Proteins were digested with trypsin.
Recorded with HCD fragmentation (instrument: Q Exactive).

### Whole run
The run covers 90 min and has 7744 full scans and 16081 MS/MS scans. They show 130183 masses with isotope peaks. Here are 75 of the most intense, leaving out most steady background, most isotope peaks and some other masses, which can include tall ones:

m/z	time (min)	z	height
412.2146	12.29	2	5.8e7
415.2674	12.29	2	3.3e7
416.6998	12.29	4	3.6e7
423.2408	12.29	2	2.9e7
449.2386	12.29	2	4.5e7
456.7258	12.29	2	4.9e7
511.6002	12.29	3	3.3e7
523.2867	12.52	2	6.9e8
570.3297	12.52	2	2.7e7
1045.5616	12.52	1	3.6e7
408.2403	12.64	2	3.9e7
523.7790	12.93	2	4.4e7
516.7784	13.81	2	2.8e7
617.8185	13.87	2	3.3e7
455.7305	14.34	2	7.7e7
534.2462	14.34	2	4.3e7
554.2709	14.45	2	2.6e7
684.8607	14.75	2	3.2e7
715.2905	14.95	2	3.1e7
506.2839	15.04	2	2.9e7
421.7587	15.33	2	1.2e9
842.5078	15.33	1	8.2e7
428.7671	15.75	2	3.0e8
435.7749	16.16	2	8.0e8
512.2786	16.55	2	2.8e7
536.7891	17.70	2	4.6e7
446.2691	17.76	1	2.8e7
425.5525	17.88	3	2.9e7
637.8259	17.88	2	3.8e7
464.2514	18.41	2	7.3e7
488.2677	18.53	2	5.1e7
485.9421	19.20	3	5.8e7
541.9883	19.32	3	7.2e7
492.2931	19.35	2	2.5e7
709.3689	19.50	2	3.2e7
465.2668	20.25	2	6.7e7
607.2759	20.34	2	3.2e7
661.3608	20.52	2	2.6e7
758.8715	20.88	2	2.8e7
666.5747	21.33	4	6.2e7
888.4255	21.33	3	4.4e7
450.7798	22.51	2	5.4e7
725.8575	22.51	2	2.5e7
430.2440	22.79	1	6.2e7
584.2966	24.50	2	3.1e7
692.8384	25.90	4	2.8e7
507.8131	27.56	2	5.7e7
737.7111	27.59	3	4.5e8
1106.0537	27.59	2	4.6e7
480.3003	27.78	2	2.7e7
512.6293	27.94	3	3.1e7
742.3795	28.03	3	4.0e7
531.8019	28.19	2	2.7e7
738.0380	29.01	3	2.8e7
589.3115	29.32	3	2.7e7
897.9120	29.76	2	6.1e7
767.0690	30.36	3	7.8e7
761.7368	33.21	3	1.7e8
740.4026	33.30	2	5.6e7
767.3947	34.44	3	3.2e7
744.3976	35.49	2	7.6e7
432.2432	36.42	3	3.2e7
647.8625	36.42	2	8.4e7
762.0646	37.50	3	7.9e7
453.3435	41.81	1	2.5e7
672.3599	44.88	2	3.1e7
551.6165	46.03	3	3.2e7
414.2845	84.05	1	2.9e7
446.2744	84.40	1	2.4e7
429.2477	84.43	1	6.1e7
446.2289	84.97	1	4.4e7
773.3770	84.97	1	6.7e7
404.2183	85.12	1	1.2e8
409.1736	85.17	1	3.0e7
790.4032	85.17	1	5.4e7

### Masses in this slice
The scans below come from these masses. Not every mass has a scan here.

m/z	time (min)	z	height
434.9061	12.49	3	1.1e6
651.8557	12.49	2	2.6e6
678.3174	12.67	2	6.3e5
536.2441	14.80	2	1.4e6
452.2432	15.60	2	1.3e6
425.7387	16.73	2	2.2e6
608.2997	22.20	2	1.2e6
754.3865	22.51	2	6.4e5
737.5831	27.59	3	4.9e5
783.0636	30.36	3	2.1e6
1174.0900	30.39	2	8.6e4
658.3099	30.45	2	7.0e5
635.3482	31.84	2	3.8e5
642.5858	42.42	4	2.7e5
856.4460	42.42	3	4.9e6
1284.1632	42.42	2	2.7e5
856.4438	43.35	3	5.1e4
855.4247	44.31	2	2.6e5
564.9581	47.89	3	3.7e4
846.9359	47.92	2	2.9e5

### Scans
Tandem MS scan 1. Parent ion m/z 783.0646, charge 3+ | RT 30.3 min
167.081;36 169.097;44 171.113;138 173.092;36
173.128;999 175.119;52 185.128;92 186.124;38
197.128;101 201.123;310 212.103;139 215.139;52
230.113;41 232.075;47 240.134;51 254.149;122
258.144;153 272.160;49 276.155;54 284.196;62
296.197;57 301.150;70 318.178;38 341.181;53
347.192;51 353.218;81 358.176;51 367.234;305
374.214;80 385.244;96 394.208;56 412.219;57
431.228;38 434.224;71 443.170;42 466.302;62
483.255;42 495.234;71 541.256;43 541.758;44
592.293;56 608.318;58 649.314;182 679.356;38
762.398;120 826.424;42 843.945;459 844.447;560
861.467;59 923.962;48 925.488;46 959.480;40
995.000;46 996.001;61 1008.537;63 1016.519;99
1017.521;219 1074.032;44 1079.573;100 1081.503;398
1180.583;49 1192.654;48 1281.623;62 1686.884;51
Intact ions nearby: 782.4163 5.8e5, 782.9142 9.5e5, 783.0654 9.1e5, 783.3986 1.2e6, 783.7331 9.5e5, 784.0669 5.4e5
Suggested sequence: SLGTAAC[Carbamidomethyl]PPYHIAFVIGGTSAEK
ID confidence: 0.99
Competing matches: n/a
Fragment assignments: 276.155 y2, 347.192 y3, 434.224 y4, 592.293 y6, 649.314 y7, 762.398 y8, 861.467 y9, 1008.537 y10, 1079.573 y11, 1192.654 y12, 1686.884 y16, 843.945 y16^2+, 923.962 y17^2+, 959.480 y18^2+, 995.000 y19^2+, 1074.032 y21^2+, 201.123 b2, 258.144 b3, 844.447 y9-NH3, 240.134 b3-H2O, 341.181 b4-H2O, 412.219 b5-H2O, 483.255 b6-H2O, 173.128 a2, 171.113 int(LG), 173.092 int(TA), 185.128 int(IA), 212.103 int(GTA-H2O), 230.113 int(GTA), 232.075 int(AC[Carbamidomethyl]), 254.149 int(LGT-H2O), 272.160 int(LGT), 301.150 int(GTAA), 358.176 int(PPY), 495.234 int(PPYH), 608.318 int(PPYHI), 679.356 int(PPYHIA)

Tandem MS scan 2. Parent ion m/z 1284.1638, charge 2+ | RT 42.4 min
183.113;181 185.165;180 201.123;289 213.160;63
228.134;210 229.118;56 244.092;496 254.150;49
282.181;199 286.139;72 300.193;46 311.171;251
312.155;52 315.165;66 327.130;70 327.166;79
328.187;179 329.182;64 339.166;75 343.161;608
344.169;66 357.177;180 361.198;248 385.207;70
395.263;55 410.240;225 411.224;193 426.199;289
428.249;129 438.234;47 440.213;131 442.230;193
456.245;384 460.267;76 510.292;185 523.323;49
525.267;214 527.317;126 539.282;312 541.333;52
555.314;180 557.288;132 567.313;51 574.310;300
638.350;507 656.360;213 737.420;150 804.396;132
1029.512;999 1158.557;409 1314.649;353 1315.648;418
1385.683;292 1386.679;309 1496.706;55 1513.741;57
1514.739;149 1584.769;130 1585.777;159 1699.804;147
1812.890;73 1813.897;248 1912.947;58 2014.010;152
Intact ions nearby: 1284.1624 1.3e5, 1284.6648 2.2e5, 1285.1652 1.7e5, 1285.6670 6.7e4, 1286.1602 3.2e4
Suggested sequence: VLDGAVTVLDAQAGVEPQTENVWR
ID confidence: 0.99
Competing matches: n/a
Fragment assignments: 361.198 y2, 460.267 y3, 574.310 y4, 804.396 y6, 1029.512 y8, 1158.557 y9, 1314.649 y11, 1385.683 y12, 1513.741 y13, 1584.769 y14, 1699.804 y15, 1812.890 y16, 213.160 b2, 328.187 b3, 385.207 b4, 456.245 b5, 555.314 b6, 656.360 b7, 344.169 y2-NH3, 557.288 y4-NH3, 1496.706 y13-NH3, 438.234 b5-H2O, 638.350 b7-H2O, 737.420 b8-H2O, 185.165 a2, 300.193 a3, 428.249 a5, 527.317 a6, 183.113 int(VT-H2O), 201.123 int(VT), 228.134 int(GAV), 229.118 int(LD), 244.092 int(EN), 286.139 int(LDG), 327.166 int(PQT), 329.182 int(GAVT), 343.161 int(ENV), 357.177 int(LDGA), 1315.648 y11 13C, 1386.679 y12 13C, 1585.777 y14 13C

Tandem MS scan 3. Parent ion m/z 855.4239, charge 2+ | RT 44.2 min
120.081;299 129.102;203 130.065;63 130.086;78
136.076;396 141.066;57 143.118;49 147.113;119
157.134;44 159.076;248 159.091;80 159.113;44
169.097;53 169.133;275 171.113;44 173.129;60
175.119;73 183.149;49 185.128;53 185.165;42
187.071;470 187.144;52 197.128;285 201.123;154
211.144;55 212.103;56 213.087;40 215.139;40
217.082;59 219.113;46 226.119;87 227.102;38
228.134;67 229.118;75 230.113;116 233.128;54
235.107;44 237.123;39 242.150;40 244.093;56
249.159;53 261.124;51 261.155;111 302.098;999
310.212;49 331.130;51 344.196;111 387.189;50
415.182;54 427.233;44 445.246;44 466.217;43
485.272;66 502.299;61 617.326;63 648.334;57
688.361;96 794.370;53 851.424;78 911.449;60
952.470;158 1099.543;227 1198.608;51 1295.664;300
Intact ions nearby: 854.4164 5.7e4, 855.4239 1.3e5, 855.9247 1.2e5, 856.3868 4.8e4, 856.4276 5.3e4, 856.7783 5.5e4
Suggested sequence: DADLPVFTYADQLNK
ID confidence: 0.99
Competing matches: n/a
Fragment assignments: 147.113 y1, 261.155 y2, 502.299 y4, 617.326 y5, 688.361 y6, 851.424 y7, 952.470 y8, 1099.543 y9, 1198.608 y10, 1295.664 y11, 648.334 y11^2+, 187.071 b2, 302.098 b3, 415.182 b4, 129.102 y1-H2O, 130.086 y1-NH3, 485.272 y4-NH3, 159.076 a2, 387.189 a4, 169.133 int(PV-CO), 183.149 int(LP-CO), 197.128 int(PV), 201.123 int(DL-CO), 211.144 int(LP), 228.134 int(LN), 229.118 int(DL), 235.107 int(YA), 242.150 int(QL), 244.093 int(DQ), 310.212 int(LPV), 344.196 int(PVF), 445.246 int(PVFT), 120.081 immonium F, 136.076 immonium Y

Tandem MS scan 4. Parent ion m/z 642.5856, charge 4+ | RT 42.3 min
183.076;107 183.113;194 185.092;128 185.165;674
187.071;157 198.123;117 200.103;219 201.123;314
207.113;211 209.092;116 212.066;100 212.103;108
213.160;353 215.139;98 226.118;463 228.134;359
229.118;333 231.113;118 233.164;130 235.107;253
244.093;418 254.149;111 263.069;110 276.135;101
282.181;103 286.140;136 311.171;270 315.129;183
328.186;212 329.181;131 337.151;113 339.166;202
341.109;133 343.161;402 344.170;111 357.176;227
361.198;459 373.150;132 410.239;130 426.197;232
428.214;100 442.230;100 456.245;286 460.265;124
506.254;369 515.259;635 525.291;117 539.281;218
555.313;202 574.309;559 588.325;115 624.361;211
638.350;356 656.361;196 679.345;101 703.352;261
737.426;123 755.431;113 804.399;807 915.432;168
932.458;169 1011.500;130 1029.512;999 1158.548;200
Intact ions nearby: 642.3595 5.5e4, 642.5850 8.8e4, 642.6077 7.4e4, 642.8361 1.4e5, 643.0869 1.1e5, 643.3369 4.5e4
The same neutral mass as scan 2, in a different charge state and at about the same time. Shared peaks include scan 2's b6, b7, y2, y3, y4, y6, y8 and y9.
Suggested sequence: VLDGAVTVLDAQAGVEPQTENVWR
ID confidence: 0.99
Competing matches: n/a
Fragment assignments: 361.198 y2, 460.265 y3, 574.309 y4, 703.352 y5, 804.399 y6, 932.458 y7, 1029.512 y8, 515.259 y8^2+, 1158.548 y9, 213.160 b2, 328.186 b3, 456.245 b5, 555.313 b6, 656.361 b7, 755.431 b8, 344.170 y2-NH3, 915.432 y7-NH3, 1011.500 y8-H2O, 506.254 y8-H2O^2+, 638.350 b7-H2O, 737.426 b8-H2O, 185.165 a2, 183.113 int(VT-H2O), 187.071 int(DA), 198.123 int(PQ-CO), 200.103 int(AQ), 201.123 int(VT), 226.118 int(PQ), 228.134 int(GAV), 229.118 int(LD), 244.093 int(EN), 286.140 int(LDG), 315.129 int(DAQ), 329.181 int(GAVT), 343.161 int(ENV), 357.176 int(LDGA), 428.214 int(LDAQ)

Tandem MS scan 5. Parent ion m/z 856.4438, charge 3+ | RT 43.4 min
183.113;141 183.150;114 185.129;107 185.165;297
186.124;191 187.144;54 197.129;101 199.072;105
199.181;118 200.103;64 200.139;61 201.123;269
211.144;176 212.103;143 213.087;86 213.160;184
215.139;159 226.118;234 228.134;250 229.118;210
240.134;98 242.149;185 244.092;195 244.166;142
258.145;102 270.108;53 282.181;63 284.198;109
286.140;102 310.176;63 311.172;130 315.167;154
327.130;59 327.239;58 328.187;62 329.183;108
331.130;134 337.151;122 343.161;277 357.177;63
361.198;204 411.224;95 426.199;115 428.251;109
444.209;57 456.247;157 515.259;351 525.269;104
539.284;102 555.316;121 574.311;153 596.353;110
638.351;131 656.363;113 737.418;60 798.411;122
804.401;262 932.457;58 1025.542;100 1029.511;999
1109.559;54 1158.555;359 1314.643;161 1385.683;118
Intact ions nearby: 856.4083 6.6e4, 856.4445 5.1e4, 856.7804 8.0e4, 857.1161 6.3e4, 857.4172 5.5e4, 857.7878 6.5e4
Same neutral mass as scan 2, in a different charge state. Recurring here: that scan's b7, y2, y4, y6, y8, y9, y11 and y12.
Suggested sequence: VLDGAVTVLDAQAGVEPQTENVWR
ID confidence: 0.99
Competing matches: n/a
Fragment assignments: 361.198 y2, 574.311 y4, 804.401 y6, 932.457 y7, 1029.511 y8, 515.259 y8^2+, 1158.555 y9, 1314.643 y11, 1385.683 y12, 213.160 b2, 328.187 b3, 456.247 b5, 555.316 b6, 656.363 b7, 310.176 b3-H2O, 638.351 b7-H2O, 737.418 b8-H2O, 185.165 a2, 428.251 a5, 183.113 int(VT-H2O), 200.103 int(AQ), 201.123 int(VT), 226.118 int(PQ), 228.134 int(GAV), 229.118 int(LD), 244.092 int(EN), 286.140 int(LDG), 329.183 int(GAVT), 343.161 int(ENV), 357.177 int(LDGA), 444.209 int(TENV)

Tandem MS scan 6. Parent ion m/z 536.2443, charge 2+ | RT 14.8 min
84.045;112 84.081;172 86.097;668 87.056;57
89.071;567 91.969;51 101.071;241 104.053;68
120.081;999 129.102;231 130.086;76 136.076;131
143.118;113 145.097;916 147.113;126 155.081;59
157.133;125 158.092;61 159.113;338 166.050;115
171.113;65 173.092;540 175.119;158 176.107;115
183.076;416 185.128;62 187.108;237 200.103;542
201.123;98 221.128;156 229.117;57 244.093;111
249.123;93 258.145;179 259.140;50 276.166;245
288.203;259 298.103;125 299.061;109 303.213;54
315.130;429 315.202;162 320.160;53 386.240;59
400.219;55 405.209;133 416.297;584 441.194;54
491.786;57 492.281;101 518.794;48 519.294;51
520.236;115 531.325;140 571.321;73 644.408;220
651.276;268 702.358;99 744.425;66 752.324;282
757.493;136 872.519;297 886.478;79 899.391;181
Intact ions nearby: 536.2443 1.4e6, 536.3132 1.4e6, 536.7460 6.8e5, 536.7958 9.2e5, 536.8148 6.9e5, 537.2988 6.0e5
Suggested sequence: TAFTMDETR
ID confidence: 0.99
Competing matches: n/a
Fragment assignments: 175.119 y1, 276.166 y2, 405.209 y3, 520.236 y4, 651.276 y5, 752.324 y6, 899.391 y7, 173.092 b2, 320.160 b3, 158.092 y1-NH3, 259.140 y2-NH3, 441.194 y7-H2O^2+, 155.081 b2-H2O, 145.097 a2, 84.045 immonium E-H2O, 104.053 immonium M, 120.081 immonium F

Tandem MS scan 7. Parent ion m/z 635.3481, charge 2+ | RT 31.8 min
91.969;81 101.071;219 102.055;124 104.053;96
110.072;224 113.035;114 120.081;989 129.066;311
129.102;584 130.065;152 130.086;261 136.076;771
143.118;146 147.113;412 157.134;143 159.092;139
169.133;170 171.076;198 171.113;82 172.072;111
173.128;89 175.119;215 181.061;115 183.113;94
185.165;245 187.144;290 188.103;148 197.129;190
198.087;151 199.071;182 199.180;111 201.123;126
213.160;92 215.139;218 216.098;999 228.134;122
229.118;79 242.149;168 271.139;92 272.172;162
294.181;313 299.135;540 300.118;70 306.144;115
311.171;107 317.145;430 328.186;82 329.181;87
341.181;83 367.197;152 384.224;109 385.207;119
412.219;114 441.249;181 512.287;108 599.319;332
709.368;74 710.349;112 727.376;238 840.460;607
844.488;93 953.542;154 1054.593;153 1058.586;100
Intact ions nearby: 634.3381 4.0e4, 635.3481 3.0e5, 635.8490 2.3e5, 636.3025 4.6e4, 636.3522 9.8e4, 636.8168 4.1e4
Suggested sequence: TNTILQSAFFK
ID confidence: 0.99
Competing matches: n/a
Fragment assignments: 147.113 y1, 294.181 y2, 441.249 y3, 512.287 y4, 599.319 y5, 727.376 y6, 840.460 y7, 953.542 y8, 1054.593 y9, 216.098 b2, 317.145 b3, 129.102 y1-H2O, 130.086 y1-NH3, 709.368 y6-H2O, 710.349 y6-NH3, 198.087 b2-H2O, 199.071 b2-NH3, 299.135 b3-H2O, 300.118 b3-NH3, 412.219 b4-H2O, 188.103 a2, 187.144 int(TI-CO), 197.129 int(TI-H2O), 215.139 int(TI), 242.149 int(LQ), 306.144 int(SAF), 311.171 int(NTI-H2O), 329.181 int(NTI), 101.071 immonium Q, 120.081 immonium F

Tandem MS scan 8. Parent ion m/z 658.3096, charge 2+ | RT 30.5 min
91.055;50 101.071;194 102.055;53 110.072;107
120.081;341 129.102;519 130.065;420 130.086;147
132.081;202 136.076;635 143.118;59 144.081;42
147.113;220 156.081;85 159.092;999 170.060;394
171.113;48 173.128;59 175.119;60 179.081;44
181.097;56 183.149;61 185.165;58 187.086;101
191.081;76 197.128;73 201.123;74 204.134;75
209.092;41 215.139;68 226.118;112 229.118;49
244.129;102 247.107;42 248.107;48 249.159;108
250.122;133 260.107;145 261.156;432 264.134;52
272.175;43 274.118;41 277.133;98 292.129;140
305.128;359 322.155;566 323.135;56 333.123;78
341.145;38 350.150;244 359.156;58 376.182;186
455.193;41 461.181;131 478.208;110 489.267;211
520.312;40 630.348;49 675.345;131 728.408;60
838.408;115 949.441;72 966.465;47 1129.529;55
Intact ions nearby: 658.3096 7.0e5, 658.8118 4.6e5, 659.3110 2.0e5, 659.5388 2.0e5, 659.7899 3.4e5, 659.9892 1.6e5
Suggested sequence: WYQYWLDNK
ID confidence: 0.99
Competing matches: n/a
Fragment assignments: 147.113 y1, 261.156 y2, 376.182 y3, 489.267 y4, 675.345 y5, 838.408 y6, 966.465 y7, 1129.529 y8, 350.150 b2, 478.208 b3, 129.102 y1-H2O, 130.086 y1-NH3, 244.129 y2-NH3, 359.156 y3-NH3, 949.441 y7-NH3, 461.181 b3-NH3, 322.155 a2, 201.123 int(LD-CO), 229.118 int(LD), 264.134 int(YQ-CO), 292.129 int(YQ), 455.193 int(YQY), 101.071 immonium Q, 136.076 immonium Y, 159.092 immonium W

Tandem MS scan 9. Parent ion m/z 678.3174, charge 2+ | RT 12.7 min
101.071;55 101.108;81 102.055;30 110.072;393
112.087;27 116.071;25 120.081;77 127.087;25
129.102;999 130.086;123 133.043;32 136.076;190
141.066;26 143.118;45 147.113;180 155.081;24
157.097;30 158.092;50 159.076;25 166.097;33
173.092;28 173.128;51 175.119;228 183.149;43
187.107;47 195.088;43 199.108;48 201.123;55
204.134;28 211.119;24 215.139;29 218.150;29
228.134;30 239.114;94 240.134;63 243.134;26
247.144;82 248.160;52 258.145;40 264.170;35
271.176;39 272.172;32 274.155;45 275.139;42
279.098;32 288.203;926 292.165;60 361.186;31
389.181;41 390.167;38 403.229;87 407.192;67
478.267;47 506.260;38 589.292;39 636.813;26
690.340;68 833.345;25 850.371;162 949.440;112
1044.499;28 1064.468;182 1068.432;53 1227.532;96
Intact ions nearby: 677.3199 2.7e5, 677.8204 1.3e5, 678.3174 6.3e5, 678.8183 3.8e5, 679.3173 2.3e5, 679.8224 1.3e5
Suggested sequence: KYDVC[Carbamidomethyl]TADDLR
ID confidence: 0.99
Competing matches: n/a
Fragment assignments: 175.119 y1, 288.203 y2, 403.229 y3, 589.292 y5, 690.340 y6, 850.371 y7, 949.440 y8, 1064.468 y9, 1227.532 y10, 292.165 b2, 407.192 b3, 506.260 b4, 1068.432 b9, 158.092 y1-NH3, 271.176 y2-NH3, 833.345 y7-NH3, 274.155 b2-H2O, 275.139 b2-NH3, 389.181 b3-H2O, 390.167 b3-NH3, 101.108 a1, 264.170 a2, 478.267 a4, 155.081 int(TA-H2O), 173.092 int(TA), 279.098 int(YD), 112.087 immonium R-NH3, 133.043 immonium C(cam), 136.076 immonium Y

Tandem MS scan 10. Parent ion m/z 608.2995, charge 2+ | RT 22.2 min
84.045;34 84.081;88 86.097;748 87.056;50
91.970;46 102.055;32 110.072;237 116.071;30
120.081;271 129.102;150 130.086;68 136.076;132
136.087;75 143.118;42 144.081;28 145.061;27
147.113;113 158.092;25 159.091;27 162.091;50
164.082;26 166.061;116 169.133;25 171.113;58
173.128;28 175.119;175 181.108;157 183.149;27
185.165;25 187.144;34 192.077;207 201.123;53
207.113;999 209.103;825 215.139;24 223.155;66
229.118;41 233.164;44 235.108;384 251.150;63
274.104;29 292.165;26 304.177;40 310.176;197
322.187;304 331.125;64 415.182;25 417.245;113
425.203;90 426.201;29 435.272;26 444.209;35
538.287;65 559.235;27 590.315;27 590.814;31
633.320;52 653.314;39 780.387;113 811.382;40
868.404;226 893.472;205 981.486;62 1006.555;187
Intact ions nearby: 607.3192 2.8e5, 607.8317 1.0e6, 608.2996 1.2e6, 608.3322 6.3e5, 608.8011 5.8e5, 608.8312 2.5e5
Suggested sequence: SFIGSADIDYK
ID confidence: 0.99
Competing matches: n/a
Fragment assignments: 147.113 y1, 310.176 y2, 425.203 y3, 538.287 y4, 653.314 y5, 811.382 y7, 868.404 y8, 981.486 y9, 235.108 b2, 129.102 y1-H2O, 130.086 y1-NH3, 292.165 y2-H2O, 207.113 a2, 143.118 int(IG-CO), 145.061 int(GS), 171.113 int(IG), 201.123 int(DI-CO), 229.118 int(DI), 274.104 int(SAD), 331.125 int(GSAD), 415.182 int(ADID), 84.081 immonium K-NH3, 86.097 immonium L/I, 120.081 immonium F, 136.076 immonium Y
Looks chimeric with: AHLLFTDLER, 2+, precursor 607.83. Ions: 175.119 y1, 209.103 b2, 322.187 b3, 417.245 y3, 435.272 b4, 633.320 y5, 780.387 y6, 893.472 y7, 1006.555 y8

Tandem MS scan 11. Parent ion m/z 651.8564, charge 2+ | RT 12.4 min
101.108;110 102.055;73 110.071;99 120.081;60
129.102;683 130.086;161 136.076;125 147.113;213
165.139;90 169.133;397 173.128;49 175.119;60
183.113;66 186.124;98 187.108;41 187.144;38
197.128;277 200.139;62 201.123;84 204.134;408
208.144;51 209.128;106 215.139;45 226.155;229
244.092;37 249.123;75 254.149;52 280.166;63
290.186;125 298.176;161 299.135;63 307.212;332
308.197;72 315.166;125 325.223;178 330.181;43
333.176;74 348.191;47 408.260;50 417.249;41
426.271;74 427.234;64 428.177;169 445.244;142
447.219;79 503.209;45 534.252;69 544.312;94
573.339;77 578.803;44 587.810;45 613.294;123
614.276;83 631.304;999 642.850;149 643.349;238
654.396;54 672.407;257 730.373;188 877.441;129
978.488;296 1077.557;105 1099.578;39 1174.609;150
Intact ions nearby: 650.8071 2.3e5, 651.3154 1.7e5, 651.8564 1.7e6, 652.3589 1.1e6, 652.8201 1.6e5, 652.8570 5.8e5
Suggested sequence: KPVTFVPSNEGK
ID confidence: 0.99
Competing matches: n/a
Fragment assignments: 147.113 y1, 204.134 y2, 333.176 y3, 447.219 y4, 534.252 y5, 631.304 y6, 730.373 y7, 877.441 y8, 978.488 y9, 1077.557 y10, 1174.609 y11, 587.810 y11^2+, 226.155 b2, 325.223 b3, 426.271 b4, 573.339 b5, 672.407 b6, 1099.578 b10, 578.803 b11^2+, 129.102 y1-H2O, 130.086 y1-NH3, 186.124 y2-H2O, 187.108 y2-NH3, 315.166 y3-H2O, 613.294 y6-H2O, 614.276 y6-NH3, 208.144 b2-H2O, 209.128 b2-NH3, 307.212 b3-H2O, 308.197 b3-NH3, 408.260 b4-H2O, 654.396 b6-H2O, 101.108 a1, 642.850 precursor-H2O^2+, 169.133 int(PV-CO), 173.128 int(VT-CO), 183.113 int(VT-H2O), 197.128 int(PV), 201.123 int(VT), 244.092 int(NE), 249.123 int(TF), 280.166 int(PVT-H2O), 298.176 int(PVT), 299.135 int(PSN), 330.181 int(VTF-H2O), 348.191 int(VTF), 428.177 int(PSNE), 445.244 int(PVTF), 544.312 int(PVTFV), 102.055 immonium E, 120.081 immonium F

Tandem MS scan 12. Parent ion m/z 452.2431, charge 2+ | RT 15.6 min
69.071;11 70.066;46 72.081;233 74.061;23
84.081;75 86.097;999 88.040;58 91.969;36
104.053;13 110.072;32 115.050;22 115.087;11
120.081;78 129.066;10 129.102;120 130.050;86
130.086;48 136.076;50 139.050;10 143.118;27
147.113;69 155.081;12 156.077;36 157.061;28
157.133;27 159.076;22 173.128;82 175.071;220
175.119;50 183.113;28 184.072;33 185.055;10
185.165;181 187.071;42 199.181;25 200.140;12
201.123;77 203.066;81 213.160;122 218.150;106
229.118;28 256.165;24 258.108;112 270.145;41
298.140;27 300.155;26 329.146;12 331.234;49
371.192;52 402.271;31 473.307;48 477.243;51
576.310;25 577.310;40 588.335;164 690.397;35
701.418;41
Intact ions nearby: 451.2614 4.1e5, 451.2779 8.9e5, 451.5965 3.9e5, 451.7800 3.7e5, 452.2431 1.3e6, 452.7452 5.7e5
Suggested sequence: DSIDAALAK
ID confidence: 0.99
Competing matches: n/a
Fragment assignments: 147.113 y1, 218.150 y2, 331.234 y3, 402.271 y4, 473.307 y5, 588.335 y6, 701.418 y7, 203.066 b2, 129.102 y1-H2O, 130.086 y1-NH3, 200.140 y2-H2O, 201.123 y2-NH3, 185.055 b2-H2O, 298.140 b3-H2O, 88.040 a1, 175.071 a2, 159.076 int(DA-CO), 187.071 int(DA), 229.118 int(ID), 256.165 int(AAL), 258.108 int(DAA), 300.155 int(IDA), 371.192 int(IDAA), 84.081 immonium K-NH3, 86.097 immonium L/I

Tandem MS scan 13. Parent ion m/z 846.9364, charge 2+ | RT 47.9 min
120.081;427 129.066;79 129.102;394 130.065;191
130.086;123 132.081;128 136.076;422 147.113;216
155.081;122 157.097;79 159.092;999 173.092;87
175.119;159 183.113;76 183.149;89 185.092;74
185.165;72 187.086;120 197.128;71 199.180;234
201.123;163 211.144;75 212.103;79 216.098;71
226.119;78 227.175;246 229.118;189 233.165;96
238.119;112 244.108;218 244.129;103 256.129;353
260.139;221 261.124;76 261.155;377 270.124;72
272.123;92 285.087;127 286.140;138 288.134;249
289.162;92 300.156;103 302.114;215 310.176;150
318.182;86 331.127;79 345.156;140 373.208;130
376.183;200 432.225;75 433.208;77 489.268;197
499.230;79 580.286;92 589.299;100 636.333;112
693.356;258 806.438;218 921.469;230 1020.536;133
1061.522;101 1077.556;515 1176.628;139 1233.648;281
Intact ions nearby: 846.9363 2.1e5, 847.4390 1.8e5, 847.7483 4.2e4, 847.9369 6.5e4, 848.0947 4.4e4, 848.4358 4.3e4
Suggested sequence: ATTWGVGVDLGFLDNK
ID confidence: 0.99
Competing matches: n/a
Fragment assignments: 147.113 y1, 261.155 y2, 376.183 y3, 489.268 y4, 636.333 y5, 693.356 y6, 806.438 y7, 921.469 y8, 1020.536 y9, 1077.556 y10, 1176.628 y11, 1233.648 y12, 173.092 b2, 129.102 y1-H2O, 130.086 y1-NH3, 244.129 y2-NH3, 155.081 b2-H2O, 256.129 b3-H2O, 499.230 b5-H2O, 157.097 int(GV), 201.123 int(DL-CO), 229.118 int(DL), 244.108 int(WG), 260.139 int(TW-CO), 270.124 int(TW-H2O), 272.123 int(GVD), 286.140 int(DLG), 288.134 int(TW), 318.182 int(LGF), 345.156 int(TWG), 433.208 int(DLGF), 120.081 immonium F, 159.092 immonium W

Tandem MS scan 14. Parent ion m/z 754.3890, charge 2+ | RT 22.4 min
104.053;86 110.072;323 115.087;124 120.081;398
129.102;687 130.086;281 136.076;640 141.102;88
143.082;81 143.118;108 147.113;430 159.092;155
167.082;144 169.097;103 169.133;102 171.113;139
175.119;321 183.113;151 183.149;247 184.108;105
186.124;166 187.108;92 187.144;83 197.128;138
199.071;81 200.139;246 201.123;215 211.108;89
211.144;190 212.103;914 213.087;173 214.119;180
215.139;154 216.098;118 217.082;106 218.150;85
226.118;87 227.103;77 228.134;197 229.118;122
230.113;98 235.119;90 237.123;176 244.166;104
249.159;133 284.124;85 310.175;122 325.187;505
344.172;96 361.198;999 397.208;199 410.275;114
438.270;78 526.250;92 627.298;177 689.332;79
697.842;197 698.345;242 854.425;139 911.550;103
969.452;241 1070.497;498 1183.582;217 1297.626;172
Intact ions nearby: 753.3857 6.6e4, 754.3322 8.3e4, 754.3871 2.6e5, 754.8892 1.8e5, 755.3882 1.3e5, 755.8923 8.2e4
Suggested sequence: LPNLTDVQTESYK
ID confidence: 0.99
Competing matches: n/a
Fragment assignments: 147.113 y1, 310.175 y2, 397.208 y3, 526.250 y4, 627.298 y5, 854.425 y7, 969.452 y8, 1070.497 y9, 1183.582 y10, 1297.626 y11, 697.842 y12^2+, 211.144 b2, 325.187 b3, 438.270 b4, 129.102 y1-H2O, 130.086 y1-NH3, 689.332 y12-NH3^2+, 183.149 a2, 410.275 a4, 136.076 immonium Y, 698.345 y12^2+ 13C

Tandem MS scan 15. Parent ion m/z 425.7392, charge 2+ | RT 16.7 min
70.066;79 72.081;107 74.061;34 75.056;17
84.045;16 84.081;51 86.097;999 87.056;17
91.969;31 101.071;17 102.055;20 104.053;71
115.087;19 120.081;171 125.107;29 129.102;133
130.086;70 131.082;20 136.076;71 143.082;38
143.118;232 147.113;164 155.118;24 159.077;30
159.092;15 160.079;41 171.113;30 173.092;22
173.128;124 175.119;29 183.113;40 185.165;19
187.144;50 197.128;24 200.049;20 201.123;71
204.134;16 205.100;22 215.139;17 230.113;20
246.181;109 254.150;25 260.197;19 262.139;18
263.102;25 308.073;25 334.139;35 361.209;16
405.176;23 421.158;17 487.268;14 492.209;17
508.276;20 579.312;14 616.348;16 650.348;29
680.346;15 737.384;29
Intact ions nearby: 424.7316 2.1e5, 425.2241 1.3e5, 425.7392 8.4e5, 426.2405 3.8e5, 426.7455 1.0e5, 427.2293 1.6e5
Suggested sequence: LSAAFDVK
ID confidence: 0.99
Competing matches: n/a
Fragment assignments: 147.113 y1, 246.181 y2, 361.209 y3, 508.276 y4, 579.312 y5, 650.348 y6, 737.384 y7, 201.123 b2, 129.102 y1-H2O, 130.086 y1-NH3, 183.113 b2-H2O, 254.150 b3-H2O, 173.128 a2, 115.087 int(AA-CO), 131.082 int(SA-CO), 143.082 int(AA), 159.077 int(SA), 230.113 int(SAA), 263.102 int(FD), 334.139 int(AFD), 405.176 int(AAFD), 72.081 immonium V, 84.081 immonium K-NH3, 86.097 immonium L/I, 120.081 immonium F

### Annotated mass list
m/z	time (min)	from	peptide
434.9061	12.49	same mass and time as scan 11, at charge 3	KPVTFVPSNEGK
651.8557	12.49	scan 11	KPVTFVPSNEGK
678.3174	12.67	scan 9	KYDVC[Carbamidomethyl]TADDLR
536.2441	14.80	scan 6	TAFTMDETR
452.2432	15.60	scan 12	DSIDAALAK
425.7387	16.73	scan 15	LSAAFDVK
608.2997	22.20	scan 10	SFIGSADIDYK
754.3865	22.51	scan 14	LPNLTDVQTESYK
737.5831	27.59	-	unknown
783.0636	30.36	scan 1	SLGTAAC[Carbamidomethyl]PPYHIAFVIGGTSAEK
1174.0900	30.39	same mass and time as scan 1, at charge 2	SLGTAAC[Carbamidomethyl]PPYHIAFVIGGTSAEK
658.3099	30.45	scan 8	WYQYWLDNK
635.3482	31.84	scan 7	TNTILQSAFFK
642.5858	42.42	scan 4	VLDGAVTVLDAQAGVEPQTENVWR
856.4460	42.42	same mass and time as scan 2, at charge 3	VLDGAVTVLDAQAGVEPQTENVWR
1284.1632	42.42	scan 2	VLDGAVTVLDAQAGVEPQTENVWR
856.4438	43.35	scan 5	VLDGAVTVLDAQAGVEPQTENVWR
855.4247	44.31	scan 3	DADLPVFTYADQLNK
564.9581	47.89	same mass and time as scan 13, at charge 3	ATTWGVGVDLGFLDNK
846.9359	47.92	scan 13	ATTWGVGVDLGFLDNK